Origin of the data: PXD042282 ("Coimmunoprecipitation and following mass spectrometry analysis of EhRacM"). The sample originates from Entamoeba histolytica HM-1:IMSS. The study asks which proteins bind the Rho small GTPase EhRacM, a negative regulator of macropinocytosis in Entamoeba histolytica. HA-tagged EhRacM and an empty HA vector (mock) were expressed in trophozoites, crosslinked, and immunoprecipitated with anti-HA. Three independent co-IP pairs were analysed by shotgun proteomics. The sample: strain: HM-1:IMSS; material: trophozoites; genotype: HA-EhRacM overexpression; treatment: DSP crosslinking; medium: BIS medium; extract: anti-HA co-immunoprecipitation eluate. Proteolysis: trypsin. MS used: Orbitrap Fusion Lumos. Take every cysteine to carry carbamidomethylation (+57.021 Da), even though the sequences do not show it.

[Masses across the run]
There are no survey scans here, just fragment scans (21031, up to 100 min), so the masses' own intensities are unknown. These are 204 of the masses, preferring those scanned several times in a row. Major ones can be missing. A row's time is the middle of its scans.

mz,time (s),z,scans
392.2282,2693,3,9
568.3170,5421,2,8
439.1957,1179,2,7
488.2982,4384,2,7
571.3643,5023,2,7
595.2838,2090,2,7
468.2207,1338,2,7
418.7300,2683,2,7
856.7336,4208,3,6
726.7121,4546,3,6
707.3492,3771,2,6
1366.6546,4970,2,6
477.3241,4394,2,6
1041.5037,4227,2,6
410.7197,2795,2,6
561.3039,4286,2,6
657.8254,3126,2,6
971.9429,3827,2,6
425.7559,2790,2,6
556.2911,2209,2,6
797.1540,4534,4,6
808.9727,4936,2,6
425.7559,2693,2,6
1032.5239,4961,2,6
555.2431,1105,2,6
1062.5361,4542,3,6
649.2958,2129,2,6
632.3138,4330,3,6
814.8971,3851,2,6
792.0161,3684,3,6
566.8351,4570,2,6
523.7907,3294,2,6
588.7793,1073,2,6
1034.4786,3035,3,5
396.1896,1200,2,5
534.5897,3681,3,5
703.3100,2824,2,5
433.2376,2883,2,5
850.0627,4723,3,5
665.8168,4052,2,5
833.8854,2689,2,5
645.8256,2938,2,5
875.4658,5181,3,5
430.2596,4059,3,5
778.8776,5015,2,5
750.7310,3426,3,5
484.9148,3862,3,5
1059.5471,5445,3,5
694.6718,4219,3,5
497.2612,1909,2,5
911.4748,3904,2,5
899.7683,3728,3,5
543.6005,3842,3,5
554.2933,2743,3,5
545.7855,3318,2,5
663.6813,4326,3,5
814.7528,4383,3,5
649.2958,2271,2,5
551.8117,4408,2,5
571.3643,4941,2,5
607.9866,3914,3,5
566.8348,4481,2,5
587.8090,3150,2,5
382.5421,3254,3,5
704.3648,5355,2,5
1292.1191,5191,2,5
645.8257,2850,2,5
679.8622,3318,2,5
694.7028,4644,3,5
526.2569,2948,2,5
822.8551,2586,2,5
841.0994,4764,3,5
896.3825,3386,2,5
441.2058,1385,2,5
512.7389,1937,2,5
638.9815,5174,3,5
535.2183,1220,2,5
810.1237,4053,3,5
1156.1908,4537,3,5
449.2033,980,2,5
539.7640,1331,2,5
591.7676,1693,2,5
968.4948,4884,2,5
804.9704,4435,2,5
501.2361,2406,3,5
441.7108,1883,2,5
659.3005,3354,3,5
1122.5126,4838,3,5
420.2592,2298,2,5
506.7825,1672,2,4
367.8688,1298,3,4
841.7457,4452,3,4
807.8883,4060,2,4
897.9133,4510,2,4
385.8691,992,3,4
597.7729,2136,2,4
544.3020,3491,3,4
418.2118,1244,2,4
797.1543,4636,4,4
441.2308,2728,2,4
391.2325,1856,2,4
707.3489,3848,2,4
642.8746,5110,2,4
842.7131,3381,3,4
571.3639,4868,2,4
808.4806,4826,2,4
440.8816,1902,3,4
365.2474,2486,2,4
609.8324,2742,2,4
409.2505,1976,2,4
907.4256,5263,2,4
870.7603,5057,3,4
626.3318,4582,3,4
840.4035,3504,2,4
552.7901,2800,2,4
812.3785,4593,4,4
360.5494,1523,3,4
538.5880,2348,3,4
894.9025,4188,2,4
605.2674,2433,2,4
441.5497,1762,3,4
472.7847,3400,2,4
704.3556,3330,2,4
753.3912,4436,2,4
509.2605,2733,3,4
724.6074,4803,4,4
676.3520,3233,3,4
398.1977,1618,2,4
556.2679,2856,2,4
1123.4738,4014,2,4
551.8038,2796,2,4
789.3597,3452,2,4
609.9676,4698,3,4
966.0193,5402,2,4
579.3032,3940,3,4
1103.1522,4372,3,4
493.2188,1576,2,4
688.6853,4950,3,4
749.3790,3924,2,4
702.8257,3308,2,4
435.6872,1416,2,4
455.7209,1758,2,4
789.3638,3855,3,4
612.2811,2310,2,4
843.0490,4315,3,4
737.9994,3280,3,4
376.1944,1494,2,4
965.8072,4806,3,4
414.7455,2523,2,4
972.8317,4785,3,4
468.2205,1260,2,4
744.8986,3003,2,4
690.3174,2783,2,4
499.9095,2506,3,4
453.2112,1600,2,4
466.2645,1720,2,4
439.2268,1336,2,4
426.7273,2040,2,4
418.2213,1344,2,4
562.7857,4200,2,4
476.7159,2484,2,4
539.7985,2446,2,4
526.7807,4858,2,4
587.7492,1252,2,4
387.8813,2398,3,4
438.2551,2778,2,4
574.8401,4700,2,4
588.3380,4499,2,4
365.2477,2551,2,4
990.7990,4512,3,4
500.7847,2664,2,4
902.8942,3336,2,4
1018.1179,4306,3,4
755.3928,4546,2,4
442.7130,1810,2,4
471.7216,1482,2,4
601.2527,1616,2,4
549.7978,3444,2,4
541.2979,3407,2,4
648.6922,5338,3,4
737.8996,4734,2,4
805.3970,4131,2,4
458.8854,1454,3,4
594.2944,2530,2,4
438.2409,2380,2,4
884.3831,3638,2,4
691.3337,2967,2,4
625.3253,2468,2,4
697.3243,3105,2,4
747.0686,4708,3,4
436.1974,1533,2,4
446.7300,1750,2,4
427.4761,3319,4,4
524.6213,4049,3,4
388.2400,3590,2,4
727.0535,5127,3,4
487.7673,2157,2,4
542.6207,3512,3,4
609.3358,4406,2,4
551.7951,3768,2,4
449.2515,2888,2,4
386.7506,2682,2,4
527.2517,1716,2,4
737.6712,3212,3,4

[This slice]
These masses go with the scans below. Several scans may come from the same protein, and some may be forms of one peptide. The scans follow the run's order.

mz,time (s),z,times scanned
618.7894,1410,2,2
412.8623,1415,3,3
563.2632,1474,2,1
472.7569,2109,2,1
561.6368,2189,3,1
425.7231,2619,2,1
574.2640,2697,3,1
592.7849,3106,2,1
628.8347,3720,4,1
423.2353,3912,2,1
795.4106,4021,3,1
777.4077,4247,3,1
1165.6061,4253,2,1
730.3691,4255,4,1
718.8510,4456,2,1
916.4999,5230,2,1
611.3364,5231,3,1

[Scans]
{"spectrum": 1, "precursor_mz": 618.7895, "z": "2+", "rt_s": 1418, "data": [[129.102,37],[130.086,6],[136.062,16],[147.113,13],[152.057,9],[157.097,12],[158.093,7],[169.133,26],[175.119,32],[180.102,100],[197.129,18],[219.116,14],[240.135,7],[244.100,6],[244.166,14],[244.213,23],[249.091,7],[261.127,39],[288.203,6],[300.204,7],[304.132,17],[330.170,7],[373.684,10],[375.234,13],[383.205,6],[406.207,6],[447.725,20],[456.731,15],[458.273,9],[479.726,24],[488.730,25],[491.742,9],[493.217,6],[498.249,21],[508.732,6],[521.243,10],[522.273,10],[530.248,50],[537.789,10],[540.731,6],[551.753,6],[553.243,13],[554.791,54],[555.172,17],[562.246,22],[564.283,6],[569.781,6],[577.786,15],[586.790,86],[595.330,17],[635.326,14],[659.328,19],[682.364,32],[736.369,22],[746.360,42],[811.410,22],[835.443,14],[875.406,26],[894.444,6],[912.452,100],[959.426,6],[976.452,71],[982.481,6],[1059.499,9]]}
Matched peaks:
y1 +R: 175.119
y2 +L: 288.203
y3 +S: 375.234
y4 +M[+15.9949]: 522.273
y5 +H: 659.328
y5 2+: 330.170
y6 +S: 746.360
y6 2+: 373.684
y7 +E: 875.406
y8 +T: 976.452
y8 2+: 488.730
y9 2+ +M[+15.9949]: 562.246
b2 +LM[+15.9949]: 261.127
y1-NH3: 158.093
y4-CH4SO: 458.273
y5-CH4SO: 595.330
y6-CH4SO: 682.364
y7-CH4SO: 811.410
y8-CH4SO: 912.452
y8-NH3: 959.426
y8-CH4SO 2+: 456.731
y8-H2O 2+: 479.726
y9-CH4SO 2+: 530.248
y9-H2O 2+: 553.243
b2-CH4SO: 197.129
parent-CH4SO 2+: 586.790
Match: LM[+15.9949]TESHM[+15.9949]SLR - high, 99%
From: Galactokinase, putative (EHI_094100, C4LYJ7)

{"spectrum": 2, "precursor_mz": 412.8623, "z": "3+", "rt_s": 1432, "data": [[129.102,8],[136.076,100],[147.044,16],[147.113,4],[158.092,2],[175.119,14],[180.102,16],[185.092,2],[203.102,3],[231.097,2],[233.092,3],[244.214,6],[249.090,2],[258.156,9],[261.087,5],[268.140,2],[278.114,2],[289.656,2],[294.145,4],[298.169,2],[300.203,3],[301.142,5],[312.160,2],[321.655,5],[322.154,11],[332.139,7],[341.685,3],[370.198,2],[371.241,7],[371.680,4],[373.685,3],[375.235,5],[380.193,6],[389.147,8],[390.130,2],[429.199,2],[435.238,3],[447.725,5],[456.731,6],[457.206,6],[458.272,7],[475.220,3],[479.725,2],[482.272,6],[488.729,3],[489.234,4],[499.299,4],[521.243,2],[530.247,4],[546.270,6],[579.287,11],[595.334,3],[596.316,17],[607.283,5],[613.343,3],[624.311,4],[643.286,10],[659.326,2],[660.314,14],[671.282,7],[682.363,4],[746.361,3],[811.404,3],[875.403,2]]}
The same neutral mass as scan 1, at another charge and at about the same time. Recurring here: scan 1's y1, y3, y5, y6, y6 2+, y7 and y8 2+.
Matched peaks:
y1 +R: 175.119
y3 +SL: 375.235
y5 +HM[+15.9949]: 659.326
y6 +S: 746.361
y6 2+: 373.685
y7 +E: 875.403
y8 2+ +T: 488.729
y1-NH3: 158.092
y4-CH4SO: 458.272
y5-CH4SO: 595.334
y5-NH3 2+: 321.655
y6-CH4SO: 682.363
y6-CH4SO 2+: 341.685
y7-CH4SO: 811.404
y7-H2O 2+: 429.199
y8-CH4SO 2+: 456.731
y8-H2O 2+: 479.725
Match: LM[+15.9949]TESHM[+15.9949]SLR - fairly high, 90%
From: Galactokinase, putative (EHI_094100, C4LYJ7)

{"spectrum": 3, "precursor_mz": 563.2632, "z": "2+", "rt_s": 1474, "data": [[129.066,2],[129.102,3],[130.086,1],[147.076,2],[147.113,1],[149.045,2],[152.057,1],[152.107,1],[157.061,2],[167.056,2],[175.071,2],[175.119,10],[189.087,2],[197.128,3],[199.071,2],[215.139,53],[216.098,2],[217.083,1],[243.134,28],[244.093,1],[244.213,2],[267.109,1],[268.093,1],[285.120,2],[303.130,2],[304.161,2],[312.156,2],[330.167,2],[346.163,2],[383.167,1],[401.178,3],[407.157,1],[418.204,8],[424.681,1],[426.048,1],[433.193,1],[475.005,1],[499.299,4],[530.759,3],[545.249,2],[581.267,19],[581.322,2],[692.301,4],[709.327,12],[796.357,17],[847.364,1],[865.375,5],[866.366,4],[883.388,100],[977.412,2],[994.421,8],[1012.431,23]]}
Matched peaks:
y1 +R: 175.119
y2 +E: 304.161
y3 +N: 418.204
y4 +Y: 581.267
y5 +Q: 709.327
y6 +S: 796.357
y7 +S: 883.388
y8 +E: 1012.431
b2 +LE: 243.134
b3 +S: 330.167
y3-NH3: 401.178
y5-NH3: 692.301
y5-H2O 2+: 346.163
y7-H2O: 865.375
y7-NH3: 866.366
y7-H2O 2+: 433.193
y8-H2O: 994.421
b3-H2O: 312.156
a2: 215.139
SS-CO internal: 147.076
SS-H2O internal: 157.061
SS internal: 175.071
ES-CO internal: 189.087
ES-H2O internal: 199.071
SQ internal: 216.098
ES internal: 217.083
NE internal: 244.093
SSQ-H2O internal: 285.120
SSQ internal: 303.130
YNE internal: 407.157
Match: LESSQYNER - high, 99%
From: Galactokinase, putative (EHI_094100, C4LYJ7)

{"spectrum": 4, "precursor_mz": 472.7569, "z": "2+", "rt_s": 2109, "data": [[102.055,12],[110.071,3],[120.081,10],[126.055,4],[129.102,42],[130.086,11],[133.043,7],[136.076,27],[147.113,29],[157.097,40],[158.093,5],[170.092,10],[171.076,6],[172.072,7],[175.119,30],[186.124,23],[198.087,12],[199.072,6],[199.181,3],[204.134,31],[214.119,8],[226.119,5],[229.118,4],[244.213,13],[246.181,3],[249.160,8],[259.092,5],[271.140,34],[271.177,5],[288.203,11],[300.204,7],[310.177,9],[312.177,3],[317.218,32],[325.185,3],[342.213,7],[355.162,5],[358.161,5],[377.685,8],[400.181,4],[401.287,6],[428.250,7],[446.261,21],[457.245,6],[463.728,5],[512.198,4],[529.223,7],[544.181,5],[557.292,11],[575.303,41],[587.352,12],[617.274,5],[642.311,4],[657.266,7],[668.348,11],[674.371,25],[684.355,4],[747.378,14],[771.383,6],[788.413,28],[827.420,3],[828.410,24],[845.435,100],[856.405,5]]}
Matched peaks:
y1 +K: 147.113
y2 +G: 204.134
y3 +L: 317.218
y4 +E: 446.261
y5 +E: 575.303
y6 +V: 674.371
y7 +N: 788.413
y8 +G: 845.435
b2 +VG: 157.097
b3 +N: 271.140
y1-NH3: 130.086
y2-H2O: 186.124
y4-H2O: 428.250
y5-H2O: 557.292
y7-NH3: 771.383
y8-H2O: 827.420
y8-NH3: 828.410
a2: 129.102
GN internal: 172.072
NV internal: 214.119
VE internal: 229.118
EE internal: 259.092
VEE internal: 358.161
GNVE internal: 400.181
E immonium: 102.055
Match: VGNVEELGK - high, 99%
From: Galactokinase, putative (EHI_094100, C4LYJ7)

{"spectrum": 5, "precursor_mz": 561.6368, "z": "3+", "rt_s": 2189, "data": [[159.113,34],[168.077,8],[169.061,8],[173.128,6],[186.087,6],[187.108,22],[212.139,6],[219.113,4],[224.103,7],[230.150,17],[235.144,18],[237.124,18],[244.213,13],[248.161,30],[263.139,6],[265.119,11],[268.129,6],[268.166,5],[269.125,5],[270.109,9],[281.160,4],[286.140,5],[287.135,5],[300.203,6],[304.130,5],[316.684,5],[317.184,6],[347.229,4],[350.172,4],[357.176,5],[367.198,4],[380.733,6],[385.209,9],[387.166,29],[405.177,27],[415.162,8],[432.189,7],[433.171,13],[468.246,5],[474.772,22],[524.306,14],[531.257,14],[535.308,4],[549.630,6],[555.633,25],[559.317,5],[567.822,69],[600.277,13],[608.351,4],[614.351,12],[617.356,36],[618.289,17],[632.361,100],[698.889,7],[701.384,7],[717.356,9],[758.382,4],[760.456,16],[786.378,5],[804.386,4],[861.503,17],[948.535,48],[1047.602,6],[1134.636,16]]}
Matched peaks:
y2 +TK: 248.161
y3 +V: 347.229
y5 +ST: 535.308
y6 +P: 632.361
y6 2+: 316.684
y7 +K: 760.456
y7 2+: 380.733
y8 +T: 861.503
y9 +S: 948.535
y9 2+: 474.772
y10 +V: 1047.602
y10 2+: 524.306
y11 +S: 1134.636
y11 2+: 567.822
y12 2+ +V: 617.356
y13 2+ +Y: 698.889
b2 +QG: 186.087
b3 +T: 287.135
y2-H2O: 230.150
y6-H2O: 614.351
y12-H2O 2+: 608.351
b2-H2O: 168.077
b2-NH3: 169.061
b3-H2O: 269.125
b3-NH3: 270.109
b4-H2O: 432.189
b4-NH3: 433.171
b5-H2O: 531.257
b6-H2O: 618.289
b7-H2O: 717.356
b8-H2O: 804.386
parent-H2O 3+: 555.633
VS-CO internal: 159.113
VS internal: 187.108
YV-CO internal: 235.144
TY-CO internal: 237.124
YV internal: 263.139
TY internal: 265.119
PST-H2O internal: 268.129
PST internal: 286.140
STK internal: 317.184
YVS internal: 350.172
PSTV internal: 385.209
Match: QGTYVSVSTKPSTVTK - high, 99%
From: Galactokinase, putative (EHI_094100, C4LYJ7)

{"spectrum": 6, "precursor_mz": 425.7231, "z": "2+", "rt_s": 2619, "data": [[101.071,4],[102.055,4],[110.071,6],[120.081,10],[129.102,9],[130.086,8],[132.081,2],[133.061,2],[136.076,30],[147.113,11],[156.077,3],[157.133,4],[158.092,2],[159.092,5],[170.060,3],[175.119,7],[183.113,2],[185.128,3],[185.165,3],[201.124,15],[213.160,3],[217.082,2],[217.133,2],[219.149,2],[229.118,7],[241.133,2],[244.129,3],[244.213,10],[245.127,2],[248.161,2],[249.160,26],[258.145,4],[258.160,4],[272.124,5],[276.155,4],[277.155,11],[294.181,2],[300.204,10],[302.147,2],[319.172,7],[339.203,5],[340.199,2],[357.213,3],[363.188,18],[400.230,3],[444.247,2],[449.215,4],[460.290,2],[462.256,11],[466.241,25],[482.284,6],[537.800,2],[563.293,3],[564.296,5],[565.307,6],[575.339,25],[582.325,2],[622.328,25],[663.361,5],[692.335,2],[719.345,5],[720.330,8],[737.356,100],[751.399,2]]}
Matched peaks:
y1 +R: 175.119
y3 +GS: 319.172
y4 +F: 466.241
y5 +V: 565.307
y6 +G: 622.328
y7 +N[+0.9840]: 737.356
b2 +IN[+0.9840]: 229.118
y1-NH3: 158.092
y2-NH3: 245.127
y3-NH3: 302.147
y4-NH3: 449.215
y7-H2O: 719.345
y7-NH3: 720.330
a2: 201.124
a3: 258.145
N[+0.9840]GV internal: 272.124
F immonium: 120.081
Match: IN[+0.9840]GVFGSR - high, 99%
From: Galactokinase, putative (EHI_094100, C4LYJ7)

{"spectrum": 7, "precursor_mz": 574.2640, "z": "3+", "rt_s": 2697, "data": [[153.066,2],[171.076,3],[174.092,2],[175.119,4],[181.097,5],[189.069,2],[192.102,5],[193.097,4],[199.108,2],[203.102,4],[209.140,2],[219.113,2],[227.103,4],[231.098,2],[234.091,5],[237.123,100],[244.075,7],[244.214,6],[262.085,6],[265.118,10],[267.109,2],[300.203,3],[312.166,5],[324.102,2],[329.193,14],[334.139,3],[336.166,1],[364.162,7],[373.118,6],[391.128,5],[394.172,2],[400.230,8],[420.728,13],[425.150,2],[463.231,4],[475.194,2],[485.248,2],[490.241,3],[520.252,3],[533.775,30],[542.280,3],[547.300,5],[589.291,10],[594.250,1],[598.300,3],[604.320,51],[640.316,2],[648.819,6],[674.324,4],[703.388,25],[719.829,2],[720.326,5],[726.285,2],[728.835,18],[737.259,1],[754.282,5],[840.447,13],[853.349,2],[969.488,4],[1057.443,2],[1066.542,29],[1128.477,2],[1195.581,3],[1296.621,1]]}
Matched peaks:
y1 +R: 175.119
y3 +PG: 329.193
y4 +A: 400.230
y5 +F: 547.300
y6 +G: 604.320
y7 +V: 703.388
y8 +H: 840.447
y8 2+: 420.728
y9 +E: 969.488
y9 2+: 485.248
y10 +P: 1066.542
y10 2+: 533.775
y11 +E: 1195.581
y11 2+: 598.300
y12 +T: 1296.621
y12 2+: 648.819
y13 2+ +C: 728.835
b2 +TY: 265.118
b3 +C: 425.150
y3-NH3: 312.166
y11-H2O 2+: 589.291
y13-H2O 2+: 719.829
y13-NH3 2+: 720.326
a2: 237.123
EP-CO internal: 199.108
TE-CO internal: 203.102
FA internal: 219.113
EP internal: 227.103
TE internal: 231.098
CT-CO internal: 234.091
CT-H2O internal: 244.075
CT internal: 262.085
EH internal: 267.109
YC internal: 324.102
PEH internal: 364.162
CTE-H2O internal: 373.118
CTE internal: 391.128
PEHV internal: 463.231
PEHVG internal: 520.252
Match: TYCTEPEHVGFAPGR - high, 99%
From: Galactokinase, putative (EHI_094100, C4LYJ7)

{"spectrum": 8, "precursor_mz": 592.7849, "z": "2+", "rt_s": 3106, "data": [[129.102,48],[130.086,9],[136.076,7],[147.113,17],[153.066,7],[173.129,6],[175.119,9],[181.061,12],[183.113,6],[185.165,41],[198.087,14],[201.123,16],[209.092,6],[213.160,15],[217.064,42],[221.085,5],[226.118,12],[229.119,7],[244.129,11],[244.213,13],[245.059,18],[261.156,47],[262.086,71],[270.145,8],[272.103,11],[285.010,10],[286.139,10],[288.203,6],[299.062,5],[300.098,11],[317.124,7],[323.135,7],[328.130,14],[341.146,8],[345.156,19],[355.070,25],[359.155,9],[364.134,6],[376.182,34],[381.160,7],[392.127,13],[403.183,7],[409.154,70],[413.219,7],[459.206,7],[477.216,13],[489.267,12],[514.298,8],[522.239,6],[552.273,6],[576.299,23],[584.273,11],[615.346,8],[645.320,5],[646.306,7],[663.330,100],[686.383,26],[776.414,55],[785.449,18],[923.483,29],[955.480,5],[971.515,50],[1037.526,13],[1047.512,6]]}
Matched peaks:
y1 +K: 147.113
y2 +N: 261.156
y3 +D: 376.182
y4 +I: 489.267
y5 +S: 576.299
y6 +S: 663.330
y7 +I: 776.414
y8 +F: 923.483
y9 +N: 1037.526
b2 +M[+15.9949]N: 262.086
b3 +F: 409.154
b4 +I: 522.239
y1-H2O: 129.102
y1-NH3: 130.086
y2-NH3: 244.129
y3-NH3: 359.155
y6-H2O: 645.320
y6-NH3: 646.306
b2-CH4SO: 198.087
b2-NH3: 245.059
b3-CH4SO: 345.156
b3-NH3: 392.127
a3: 381.160
parent-NH3 2+: 584.273
IS-CO internal: 173.129
IS-H2O internal: 183.113
IS internal: 201.123
ID internal: 229.119
SSID internal: 403.183
Match: M[+15.9949]NFISSIDNK - high, 99%
From: Galactokinase, putative (EHI_094100, C4LYJ7)
Further peaks fit a co-eluting peptide: LVGEVATPEIR [z=2] - y1 175.119, b2 213.160, y2 288.203, y4 514.298, y5 615.346, y6 686.383, y7 785.449, y9 971.515

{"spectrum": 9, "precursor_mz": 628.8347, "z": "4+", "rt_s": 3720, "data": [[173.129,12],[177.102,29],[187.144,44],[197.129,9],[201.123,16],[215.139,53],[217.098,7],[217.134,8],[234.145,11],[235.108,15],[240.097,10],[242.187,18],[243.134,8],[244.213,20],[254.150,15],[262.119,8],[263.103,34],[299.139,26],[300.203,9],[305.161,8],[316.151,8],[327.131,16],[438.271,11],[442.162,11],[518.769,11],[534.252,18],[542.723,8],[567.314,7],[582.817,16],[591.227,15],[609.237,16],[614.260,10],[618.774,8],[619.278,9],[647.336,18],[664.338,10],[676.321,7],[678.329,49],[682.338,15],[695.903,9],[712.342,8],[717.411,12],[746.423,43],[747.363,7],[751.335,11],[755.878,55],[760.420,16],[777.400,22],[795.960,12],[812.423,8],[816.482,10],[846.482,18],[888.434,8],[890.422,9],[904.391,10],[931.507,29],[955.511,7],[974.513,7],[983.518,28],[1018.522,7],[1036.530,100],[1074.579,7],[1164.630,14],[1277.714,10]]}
Matched peaks:
y3 +YKK: 438.271
y4 +E: 567.314
y5 +D: 682.338
y9: 1036.530
y9 2+: 518.769
y10 +K: 1164.630
y10 2+: 582.817
y11 +L: 1277.714
y12 2+ +L: 695.903
y13 2+ +T: 746.423
y14 2+ +V: 795.960
y15 2+ +T: 846.482
y18 2+ +GGC: 983.518
b2 +LT: 215.139
y9-H2O: 1018.522
y18-H2O 2+: 974.513
b2-H2O: 197.129
b3-H2O: 254.150
b10-H2O: 904.391
a2: 187.144
TV-CO internal: 173.129
TV internal: 201.123
LK internal: 242.187
GFG internal: 262.119
Match: LTGAGFGGCTVTLLKPSAVDEYKK - high, 99%
From: Galactokinase, putative (EHI_094100, C4LYJ7)
Further peaks fit a co-eluting peptide: FDIPSDHNSILLSDNAK [z=3] - b2 263.103, y5 534.252, y6 647.336, y7 760.420, y10 1074.579

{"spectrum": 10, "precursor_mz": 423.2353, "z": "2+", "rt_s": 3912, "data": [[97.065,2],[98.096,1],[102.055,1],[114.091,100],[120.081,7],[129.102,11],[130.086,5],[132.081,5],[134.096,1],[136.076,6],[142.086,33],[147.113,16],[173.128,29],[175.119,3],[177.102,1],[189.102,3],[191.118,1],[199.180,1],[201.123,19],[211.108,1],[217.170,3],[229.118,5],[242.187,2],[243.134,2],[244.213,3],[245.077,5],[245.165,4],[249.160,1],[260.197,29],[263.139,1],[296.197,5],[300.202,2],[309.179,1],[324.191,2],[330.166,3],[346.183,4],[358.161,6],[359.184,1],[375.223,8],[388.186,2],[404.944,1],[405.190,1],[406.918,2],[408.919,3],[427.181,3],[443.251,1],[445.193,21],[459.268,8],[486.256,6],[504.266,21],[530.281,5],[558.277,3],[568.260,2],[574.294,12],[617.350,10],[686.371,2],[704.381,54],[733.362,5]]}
Matched peaks:
y1 +K: 147.113
y2 +I: 260.197
y3 +D: 375.223
y4 +E: 504.266
y5 +L: 617.350
y5 2+: 309.179
y6 +S: 704.381
b1 +[+42.0106]-V: 142.086
b2 +S: 229.118
y1-H2O: 129.102
y1-NH3: 130.086
y2-H2O: 242.187
y4-H2O: 486.256
y6-H2O: 686.371
b2-H2O: 211.108
b3-H2O: 324.191
b5-H2O: 568.260
a1: 114.091
a2: 201.123
LE internal: 243.134
ED internal: 245.077
SLE internal: 330.166
LED internal: 358.161
SLED internal: 445.193
E immonium: 102.055
Match: [+42.0106]-VSLEDIK - high, 99%
From: Galactokinase, putative (EHI_094100, C4LYJ7)

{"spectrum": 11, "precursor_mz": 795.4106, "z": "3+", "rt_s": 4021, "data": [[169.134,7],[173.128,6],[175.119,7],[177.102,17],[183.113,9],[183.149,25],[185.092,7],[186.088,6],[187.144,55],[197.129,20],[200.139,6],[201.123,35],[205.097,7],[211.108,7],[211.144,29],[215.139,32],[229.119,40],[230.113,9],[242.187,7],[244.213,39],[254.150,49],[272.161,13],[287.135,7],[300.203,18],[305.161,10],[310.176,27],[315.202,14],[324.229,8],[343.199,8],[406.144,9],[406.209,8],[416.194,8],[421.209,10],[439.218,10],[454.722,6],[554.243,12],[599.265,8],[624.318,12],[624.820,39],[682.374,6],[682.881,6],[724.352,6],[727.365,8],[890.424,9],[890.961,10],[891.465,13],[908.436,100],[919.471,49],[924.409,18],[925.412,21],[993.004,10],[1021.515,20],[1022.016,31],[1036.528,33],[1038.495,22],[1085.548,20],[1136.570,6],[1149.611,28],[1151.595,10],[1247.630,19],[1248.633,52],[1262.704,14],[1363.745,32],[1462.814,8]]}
Against scan 9, the neutral mass is about 128.10 Da lighter. The peaks in common include that scan's b2. Shifted by that mass, divided by the ion's charge: that scan's y3 to 310.176 (y2 here), y4 to 439.218 (y3 here), y5 to 554.243 (y4 here), y9 to 908.436 (y8 here), y9 2+ to 454.722 (y8 2+ here).
Matched peaks:
y2 +YK: 310.176
y3 +E: 439.218
y4 +D: 554.243
y6 +AV: 724.352
y8 +PS: 908.436
y8 2+: 454.722
y9 +K: 1036.528
y10 +L: 1149.611
y11 +L: 1262.704
y12 +T: 1363.745
y12 2+: 682.374
y13 +V: 1462.814
y16 2+ +GCT: 890.961
y17 2+ +G: 919.471
y18 2+ +F: 993.004
y19 2+ +G: 1021.515
y21 2+ +GA: 1085.548
b2 +LT: 215.139
b3 +G: 272.161
b4 +A: 343.199
y3-H2O: 421.209
y3-H2O 2+: 211.108
y8-H2O: 890.424
b2-H2O: 197.129
b3-H2O: 254.150
a2: 187.144
a4: 315.202
TV-CO internal: 173.128
GF-CO internal: 177.102
TV-H2O internal: 183.113
PS internal: 185.092
GAG internal: 186.088
TV internal: 201.123
GF internal: 205.097
TGA internal: 230.113
LK internal: 242.187
TGAG internal: 287.135
PSAVDE internal: 599.265
y12 2+ isotope: 682.881
y16 2+ isotope: 891.465
y19 2+ isotope: 1022.016
Match: LTGAGFGGCTVTLLKPSAVDEYK - high, 99%
From: Galactokinase, putative (EHI_094100, C4LYJ7)

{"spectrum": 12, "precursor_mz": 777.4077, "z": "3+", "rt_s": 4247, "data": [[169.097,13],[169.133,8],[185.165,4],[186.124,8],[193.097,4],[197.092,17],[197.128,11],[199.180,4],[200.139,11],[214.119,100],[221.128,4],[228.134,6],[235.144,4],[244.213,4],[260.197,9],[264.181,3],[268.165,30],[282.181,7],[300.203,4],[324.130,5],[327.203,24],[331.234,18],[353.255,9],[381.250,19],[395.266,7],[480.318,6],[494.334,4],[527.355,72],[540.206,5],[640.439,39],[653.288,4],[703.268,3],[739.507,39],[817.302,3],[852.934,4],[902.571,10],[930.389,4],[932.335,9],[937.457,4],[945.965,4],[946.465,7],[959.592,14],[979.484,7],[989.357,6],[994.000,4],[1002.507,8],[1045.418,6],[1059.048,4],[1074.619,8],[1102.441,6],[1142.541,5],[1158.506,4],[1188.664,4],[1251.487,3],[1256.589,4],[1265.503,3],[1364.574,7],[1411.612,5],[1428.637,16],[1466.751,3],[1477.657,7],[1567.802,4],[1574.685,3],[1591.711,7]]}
Matched peaks:
y2 +IK: 260.197
y3 +A: 331.234
y5 +PV: 527.355
y5 2+: 264.181
y6 +L: 640.439
y7 +V: 739.507
y8 +Y: 902.571
y9 +G: 959.592
y10 +D: 1074.619
y11 +N: 1188.664
y13 +DY: 1466.751
y14 +T: 1567.802
y15 2+ +H: 852.934
y17 2+ +GE: 945.965
y18 2+ +I: 1002.507
y19 2+ +I: 1059.048
b2 +VN: 214.119
b3 +I: 327.203
b9: 979.484
b10 +Y: 1142.541
b11 +N: 1256.589
b13 +DG: 1428.637
b14 +Y: 1591.711
y17-NH3 2+: 937.457
y18-NH3 2+: 994.000
b2-NH3: 197.092
b13-NH3: 1411.612
b14-NH3: 1574.685
a2: 186.124
PV-CO internal: 169.133
PV internal: 197.128
NI-CO internal: 200.139
NI internal: 228.134
PVA internal: 268.165
GEH internal: 324.130
LPVA internal: 381.250
y17 2+ isotope: 946.465
Match: VNIIGEHTDYNDGYVLPVAIK - high, 99%
From: Galactokinase, putative (EHI_094100, C4LYJ7)

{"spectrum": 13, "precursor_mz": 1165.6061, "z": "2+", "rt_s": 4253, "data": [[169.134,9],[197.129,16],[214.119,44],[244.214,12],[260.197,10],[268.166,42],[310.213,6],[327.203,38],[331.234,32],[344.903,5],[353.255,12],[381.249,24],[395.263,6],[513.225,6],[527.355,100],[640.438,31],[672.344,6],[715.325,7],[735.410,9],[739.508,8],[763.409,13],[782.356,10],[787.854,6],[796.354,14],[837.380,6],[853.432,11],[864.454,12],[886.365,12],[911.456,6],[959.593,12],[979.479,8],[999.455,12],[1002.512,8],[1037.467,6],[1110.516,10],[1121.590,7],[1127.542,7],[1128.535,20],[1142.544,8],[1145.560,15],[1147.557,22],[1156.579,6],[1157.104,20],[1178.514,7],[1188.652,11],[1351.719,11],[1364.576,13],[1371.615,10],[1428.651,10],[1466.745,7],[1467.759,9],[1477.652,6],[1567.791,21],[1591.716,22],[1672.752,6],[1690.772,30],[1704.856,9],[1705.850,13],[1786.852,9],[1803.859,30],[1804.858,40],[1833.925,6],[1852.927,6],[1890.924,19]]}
The same neutral mass as scan 12, at another charge and at about the same time. The peaks in common include that scan's y5, y6, y7, y9, y11, y13, y14 and y18 2+.
Matched peaks:
y2 +IK: 260.197
y3 +A: 331.234
y5 +PV: 527.355
y6 +L: 640.438
y7 +V: 739.508
y9 +GY: 959.593
y11 +ND: 1188.652
y12 +Y: 1351.719
y13 +D: 1466.745
y14 +T: 1567.791
y15 +H: 1704.856
y16 +E: 1833.925
y17 +G: 1890.924
y18 2+ +I: 1002.512
b2 +VN: 214.119
b3 +I: 327.203
b7: 763.409
b8 +T: 864.454
b9 +D: 979.479
b10 +Y: 1142.544
b12 +ND: 1371.615
b13 +G: 1428.651
b14 +Y: 1591.716
b14 2+: 796.354
b15 +V: 1690.772
b16 +L: 1803.859
b15-H2O: 1672.752
b15-NH3 2+: 837.380
b16-NH3: 1786.852
a7: 735.410
parent-NH3 2+: 1157.104
PV-CO internal: 169.134
PV internal: 197.129
PVA internal: 268.166
VLP internal: 310.213
LPVA internal: 381.249
y13 isotope: 1467.759
y15 isotope: 1705.850
b16 isotope: 1804.858
Match: VNIIGEHTDYNDGYVLPVAIK - high, 99%
From: Galactokinase, putative (EHI_094100, C4LYJ7)

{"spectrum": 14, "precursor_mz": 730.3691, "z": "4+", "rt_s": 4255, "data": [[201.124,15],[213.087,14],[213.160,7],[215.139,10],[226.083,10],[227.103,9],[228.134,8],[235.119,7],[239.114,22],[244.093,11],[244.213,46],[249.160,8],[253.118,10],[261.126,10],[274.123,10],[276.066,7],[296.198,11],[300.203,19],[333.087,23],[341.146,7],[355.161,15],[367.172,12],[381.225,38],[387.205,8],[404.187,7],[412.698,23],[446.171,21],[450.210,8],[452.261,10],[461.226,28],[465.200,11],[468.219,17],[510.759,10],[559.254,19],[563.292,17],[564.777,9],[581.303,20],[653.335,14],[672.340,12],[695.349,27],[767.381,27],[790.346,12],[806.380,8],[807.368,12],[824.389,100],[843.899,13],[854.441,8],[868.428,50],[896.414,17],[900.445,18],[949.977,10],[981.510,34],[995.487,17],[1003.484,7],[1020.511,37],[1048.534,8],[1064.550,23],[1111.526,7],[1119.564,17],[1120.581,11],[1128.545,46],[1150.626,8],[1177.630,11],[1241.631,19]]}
Matched peaks:
y3 +PHK: 381.225
y4 +A: 452.261
y6 +SN: 653.335
y7 +N: 767.381
y8 +T: 868.428
y9 +I: 981.510
y10 +M[+15.9949]: 1128.545
y10 2+: 564.777
y11 +I: 1241.631
y15 2+: 843.899
y16 2+ +L: 900.445
y17 2+ +V: 949.977
b2 +TH: 239.114
b3 +Q: 367.172
b4 +T: 468.219
b5 +I: 581.303
b6 +N: 695.349
b7 +E: 824.389
b7 2+: 412.698
b8 2+ +P: 461.226
b9 +V: 1020.511
b9 2+: 510.759
y10-CH4SO: 1064.550
y10-NH3: 1111.526
y11-CH4SO: 1177.630
b4-H2O: 450.210
b5-H2O: 563.292
b7-H2O: 806.380
b7-NH3: 807.368
b7-NH3 2+: 404.187
b9-NH3: 1003.484
VL internal: 213.160
TI internal: 215.139
NE-H2O internal: 226.083
EP internal: 227.103
IN internal: 228.134
PH internal: 235.119
NE internal: 244.093
IM[+15.9949] internal: 261.126
CL internal: 274.123
DC internal: 276.066
PVV internal: 296.198
GDC internal: 333.087
NEP internal: 341.146
CLI internal: 387.205
LGDC internal: 446.171
Match: THQTINEPVVLGDCLIM[+15.9949]ITNSNAPHK - high, 99%
From: Galactokinase, putative (EHI_094100, C4LYJ7)

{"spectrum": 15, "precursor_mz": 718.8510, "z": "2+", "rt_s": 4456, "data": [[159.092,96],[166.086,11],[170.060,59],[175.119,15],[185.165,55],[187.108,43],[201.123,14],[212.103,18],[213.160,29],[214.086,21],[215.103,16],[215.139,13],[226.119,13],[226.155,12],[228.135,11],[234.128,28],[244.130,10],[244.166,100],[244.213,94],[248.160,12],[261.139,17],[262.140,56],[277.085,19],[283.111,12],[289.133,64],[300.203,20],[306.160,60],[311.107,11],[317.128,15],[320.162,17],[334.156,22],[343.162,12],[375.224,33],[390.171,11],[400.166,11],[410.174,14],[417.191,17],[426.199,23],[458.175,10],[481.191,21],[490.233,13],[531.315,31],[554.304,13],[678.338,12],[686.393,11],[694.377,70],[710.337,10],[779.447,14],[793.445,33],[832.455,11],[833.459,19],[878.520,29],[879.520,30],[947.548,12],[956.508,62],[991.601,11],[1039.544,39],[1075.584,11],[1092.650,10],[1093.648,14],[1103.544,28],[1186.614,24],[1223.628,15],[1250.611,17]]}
Matched peaks:
y2 +DK: 262.140
y3 +I: 375.224
y5 +GV: 531.315
y6 +Y: 694.377
y7 +V: 793.445
y8 +Y: 956.508
y9 +M[+15.9949]: 1103.544
y10 +F: 1250.611
b2 +WF: 334.156
b3 +M[+15.9949]: 481.191
y2-H2O: 244.130
y9-CH4SO: 1039.544
y10-CH4SO: 1186.614
b3-CH4SO: 417.191
a2: 306.160
parent-NH3 2+: 710.337
VYG internal: 320.162
M[+15.9949]YV internal: 410.174
FM[+15.9949]Y internal: 458.175
W immonium: 159.092
Match: WFM[+15.9949]YVYGVIDK - high, 99%
From: Galactokinase, putative (EHI_094100, C4LYJ7)

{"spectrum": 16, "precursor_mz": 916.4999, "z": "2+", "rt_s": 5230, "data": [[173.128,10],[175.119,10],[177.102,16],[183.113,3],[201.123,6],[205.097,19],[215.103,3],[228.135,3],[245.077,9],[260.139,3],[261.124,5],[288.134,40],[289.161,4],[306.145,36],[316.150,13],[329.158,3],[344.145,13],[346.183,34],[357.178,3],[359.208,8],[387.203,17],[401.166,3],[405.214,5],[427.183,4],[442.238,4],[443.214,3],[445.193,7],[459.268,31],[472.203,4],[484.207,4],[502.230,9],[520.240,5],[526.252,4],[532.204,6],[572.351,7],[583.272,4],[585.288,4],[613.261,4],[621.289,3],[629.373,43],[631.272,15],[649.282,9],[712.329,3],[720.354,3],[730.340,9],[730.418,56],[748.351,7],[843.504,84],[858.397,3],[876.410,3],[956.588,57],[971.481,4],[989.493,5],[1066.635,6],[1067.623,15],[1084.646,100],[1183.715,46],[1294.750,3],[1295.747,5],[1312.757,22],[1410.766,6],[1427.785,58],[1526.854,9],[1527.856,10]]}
Matched peaks:
y1 +R: 175.119
y2 +N: 289.161
y3 +G: 346.183
y4 +I: 459.268
y5 +I: 572.351
y6 +G: 629.373
y7 +T: 730.418
y8 +L: 843.504
y9 +I: 956.588
y10 +Q: 1084.646
y11 +V: 1183.715
y12 +E: 1312.757
y13 +D: 1427.785
y14 +V: 1526.854
b2 +GF: 205.097
b3 +T: 306.145
b4 +V: 405.214
b5 +D: 520.240
b6 +E: 649.282
b7 +V: 748.351
b8 +Q: 876.410
b9 +I: 989.493
y3-NH3: 329.158
y4-NH3: 442.238
y10-H2O: 1066.635
y10-NH3: 1067.623
y12-H2O: 1294.750
y13-NH3: 1410.766
b3-H2O: 288.134
b4-H2O: 387.203
b5-H2O: 502.230
b6-H2O: 631.272
b7-H2O: 730.340
b8-H2O: 858.397
b9-H2O: 971.481
a2: 177.102
a6: 621.289
a7: 720.354
TV-CO internal: 173.128
TV-H2O internal: 183.113
TV internal: 201.123
VD internal: 215.103
VQ internal: 228.135
DE internal: 245.077
TVD internal: 316.150
VDE internal: 344.145
EVQ internal: 357.178
VDEV internal: 443.214
TVDE internal: 445.193
DEVQ internal: 472.203
y14 isotope: 1527.856
Match: GFTVDEVQILTGIIGNR - high, 99%
From: Galactokinase, putative (EHI_094100, C4LYJ7)

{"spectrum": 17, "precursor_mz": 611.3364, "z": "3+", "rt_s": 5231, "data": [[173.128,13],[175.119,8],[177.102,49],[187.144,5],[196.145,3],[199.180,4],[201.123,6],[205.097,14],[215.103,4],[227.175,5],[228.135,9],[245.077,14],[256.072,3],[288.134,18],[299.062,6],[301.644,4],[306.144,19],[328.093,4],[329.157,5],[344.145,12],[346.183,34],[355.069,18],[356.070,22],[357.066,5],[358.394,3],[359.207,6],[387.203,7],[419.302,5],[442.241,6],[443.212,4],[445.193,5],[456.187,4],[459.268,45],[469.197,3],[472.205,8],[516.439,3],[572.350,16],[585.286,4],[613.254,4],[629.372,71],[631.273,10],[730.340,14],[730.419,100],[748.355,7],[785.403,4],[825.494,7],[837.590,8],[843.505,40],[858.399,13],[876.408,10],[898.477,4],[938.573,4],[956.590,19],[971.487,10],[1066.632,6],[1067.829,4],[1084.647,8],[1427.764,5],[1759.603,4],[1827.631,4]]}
The same neutral mass as scan 16, in a different charge state and at about the same time. Recurring here: that scan's y3, y4, y5, y6, y7, y8, y9 and y10.
Matched peaks:
y1 +R: 175.119
y3 +GN: 346.183
y4 +I: 459.268
y5 +I: 572.350
y6 +G: 629.372
y7 +T: 730.419
y8 +L: 843.505
y9 +I: 956.590
y10 +Q: 1084.647
b2 +GF: 205.097
b3 +T: 306.144
b7: 748.355
b8 +Q: 876.408
y3-NH3: 329.157
y4-NH3: 442.241
y8-H2O: 825.494
y9-H2O: 938.573
y10-H2O: 1066.632
b3-H2O: 288.134
b4-H2O: 387.203
b6-H2O: 631.273
b7-H2O: 730.340
b8-H2O: 858.399
b9-H2O: 971.487
a2: 177.102
TV-CO internal: 173.128
IL-CO internal: 199.180
TV internal: 201.123
VD internal: 215.103
IL internal: 227.175
VQ internal: 228.135
DE internal: 245.077
VDE internal: 344.145
VDEV internal: 443.212
TVDE internal: 445.193
DEVQ internal: 472.205
Match: GFTVDEVQILTGIIGNR - high, 99%
From: Galactokinase, putative (EHI_094100, C4LYJ7)

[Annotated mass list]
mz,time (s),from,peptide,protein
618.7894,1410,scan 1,LM[+15.9949]TESHM[+15.9949]SLR,"Galactokinase, putative (C4LYJ7)"
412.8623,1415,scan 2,LM[+15.9949]TESHM[+15.9949]SLR,"Galactokinase, putative (C4LYJ7)"
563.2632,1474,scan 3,LESSQYNER,"Galactokinase, putative (C4LYJ7)"
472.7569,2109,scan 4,VGNVEELGK,"Galactokinase, putative (C4LYJ7)"
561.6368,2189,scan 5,QGTYVSVSTKPSTVTK,"Galactokinase, putative (C4LYJ7)"
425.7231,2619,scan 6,IN[+0.9840]GVFGSR,"Galactokinase, putative (C4LYJ7)"
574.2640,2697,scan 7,TYCTEPEHVGFAPGR,"Galactokinase, putative (C4LYJ7)"
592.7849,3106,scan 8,M[+15.9949]NFISSIDNK,"Galactokinase, putative (C4LYJ7)"
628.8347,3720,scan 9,LTGAGFGGCTVTLLKPSAVDEYKK,"Galactokinase, putative (C4LYJ7)"
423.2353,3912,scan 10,[+42.0106]-VSLEDIK,"Galactokinase, putative (C4LYJ7)"
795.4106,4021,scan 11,LTGAGFGGCTVTLLKPSAVDEYK,"Galactokinase, putative (C4LYJ7)"
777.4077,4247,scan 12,VNIIGEHTDYNDGYVLPVAIK,"Galactokinase, putative (C4LYJ7)"
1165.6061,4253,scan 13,VNIIGEHTDYNDGYVLPVAIK,"Galactokinase, putative (C4LYJ7)"
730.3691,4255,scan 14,THQTINEPVVLGDCLIM[+15.9949]ITNSNAPHK,"Galactokinase, putative (C4LYJ7)"
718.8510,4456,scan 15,WFM[+15.9949]YVYGVIDK,"Galactokinase, putative (C4LYJ7)"
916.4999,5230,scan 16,GFTVDEVQILTGIIGNR,"Galactokinase, putative (C4LYJ7)"
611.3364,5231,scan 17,GFTVDEVQILTGIIGNR,"Galactokinase, putative (C4LYJ7)"

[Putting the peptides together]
- Scans 1, 2, 3, 4, 5, 6, 7, 8, 9, 10, 11, 12, 13, 14, 15, 16 and 17: 14 peptides of Galactokinase, putative (EHI_094100, C4LYJ7). These scans cover residues 2-8, 14-75, 95-105, 197-231, 255-271, 291-309 and 329-360 of its 389 residues.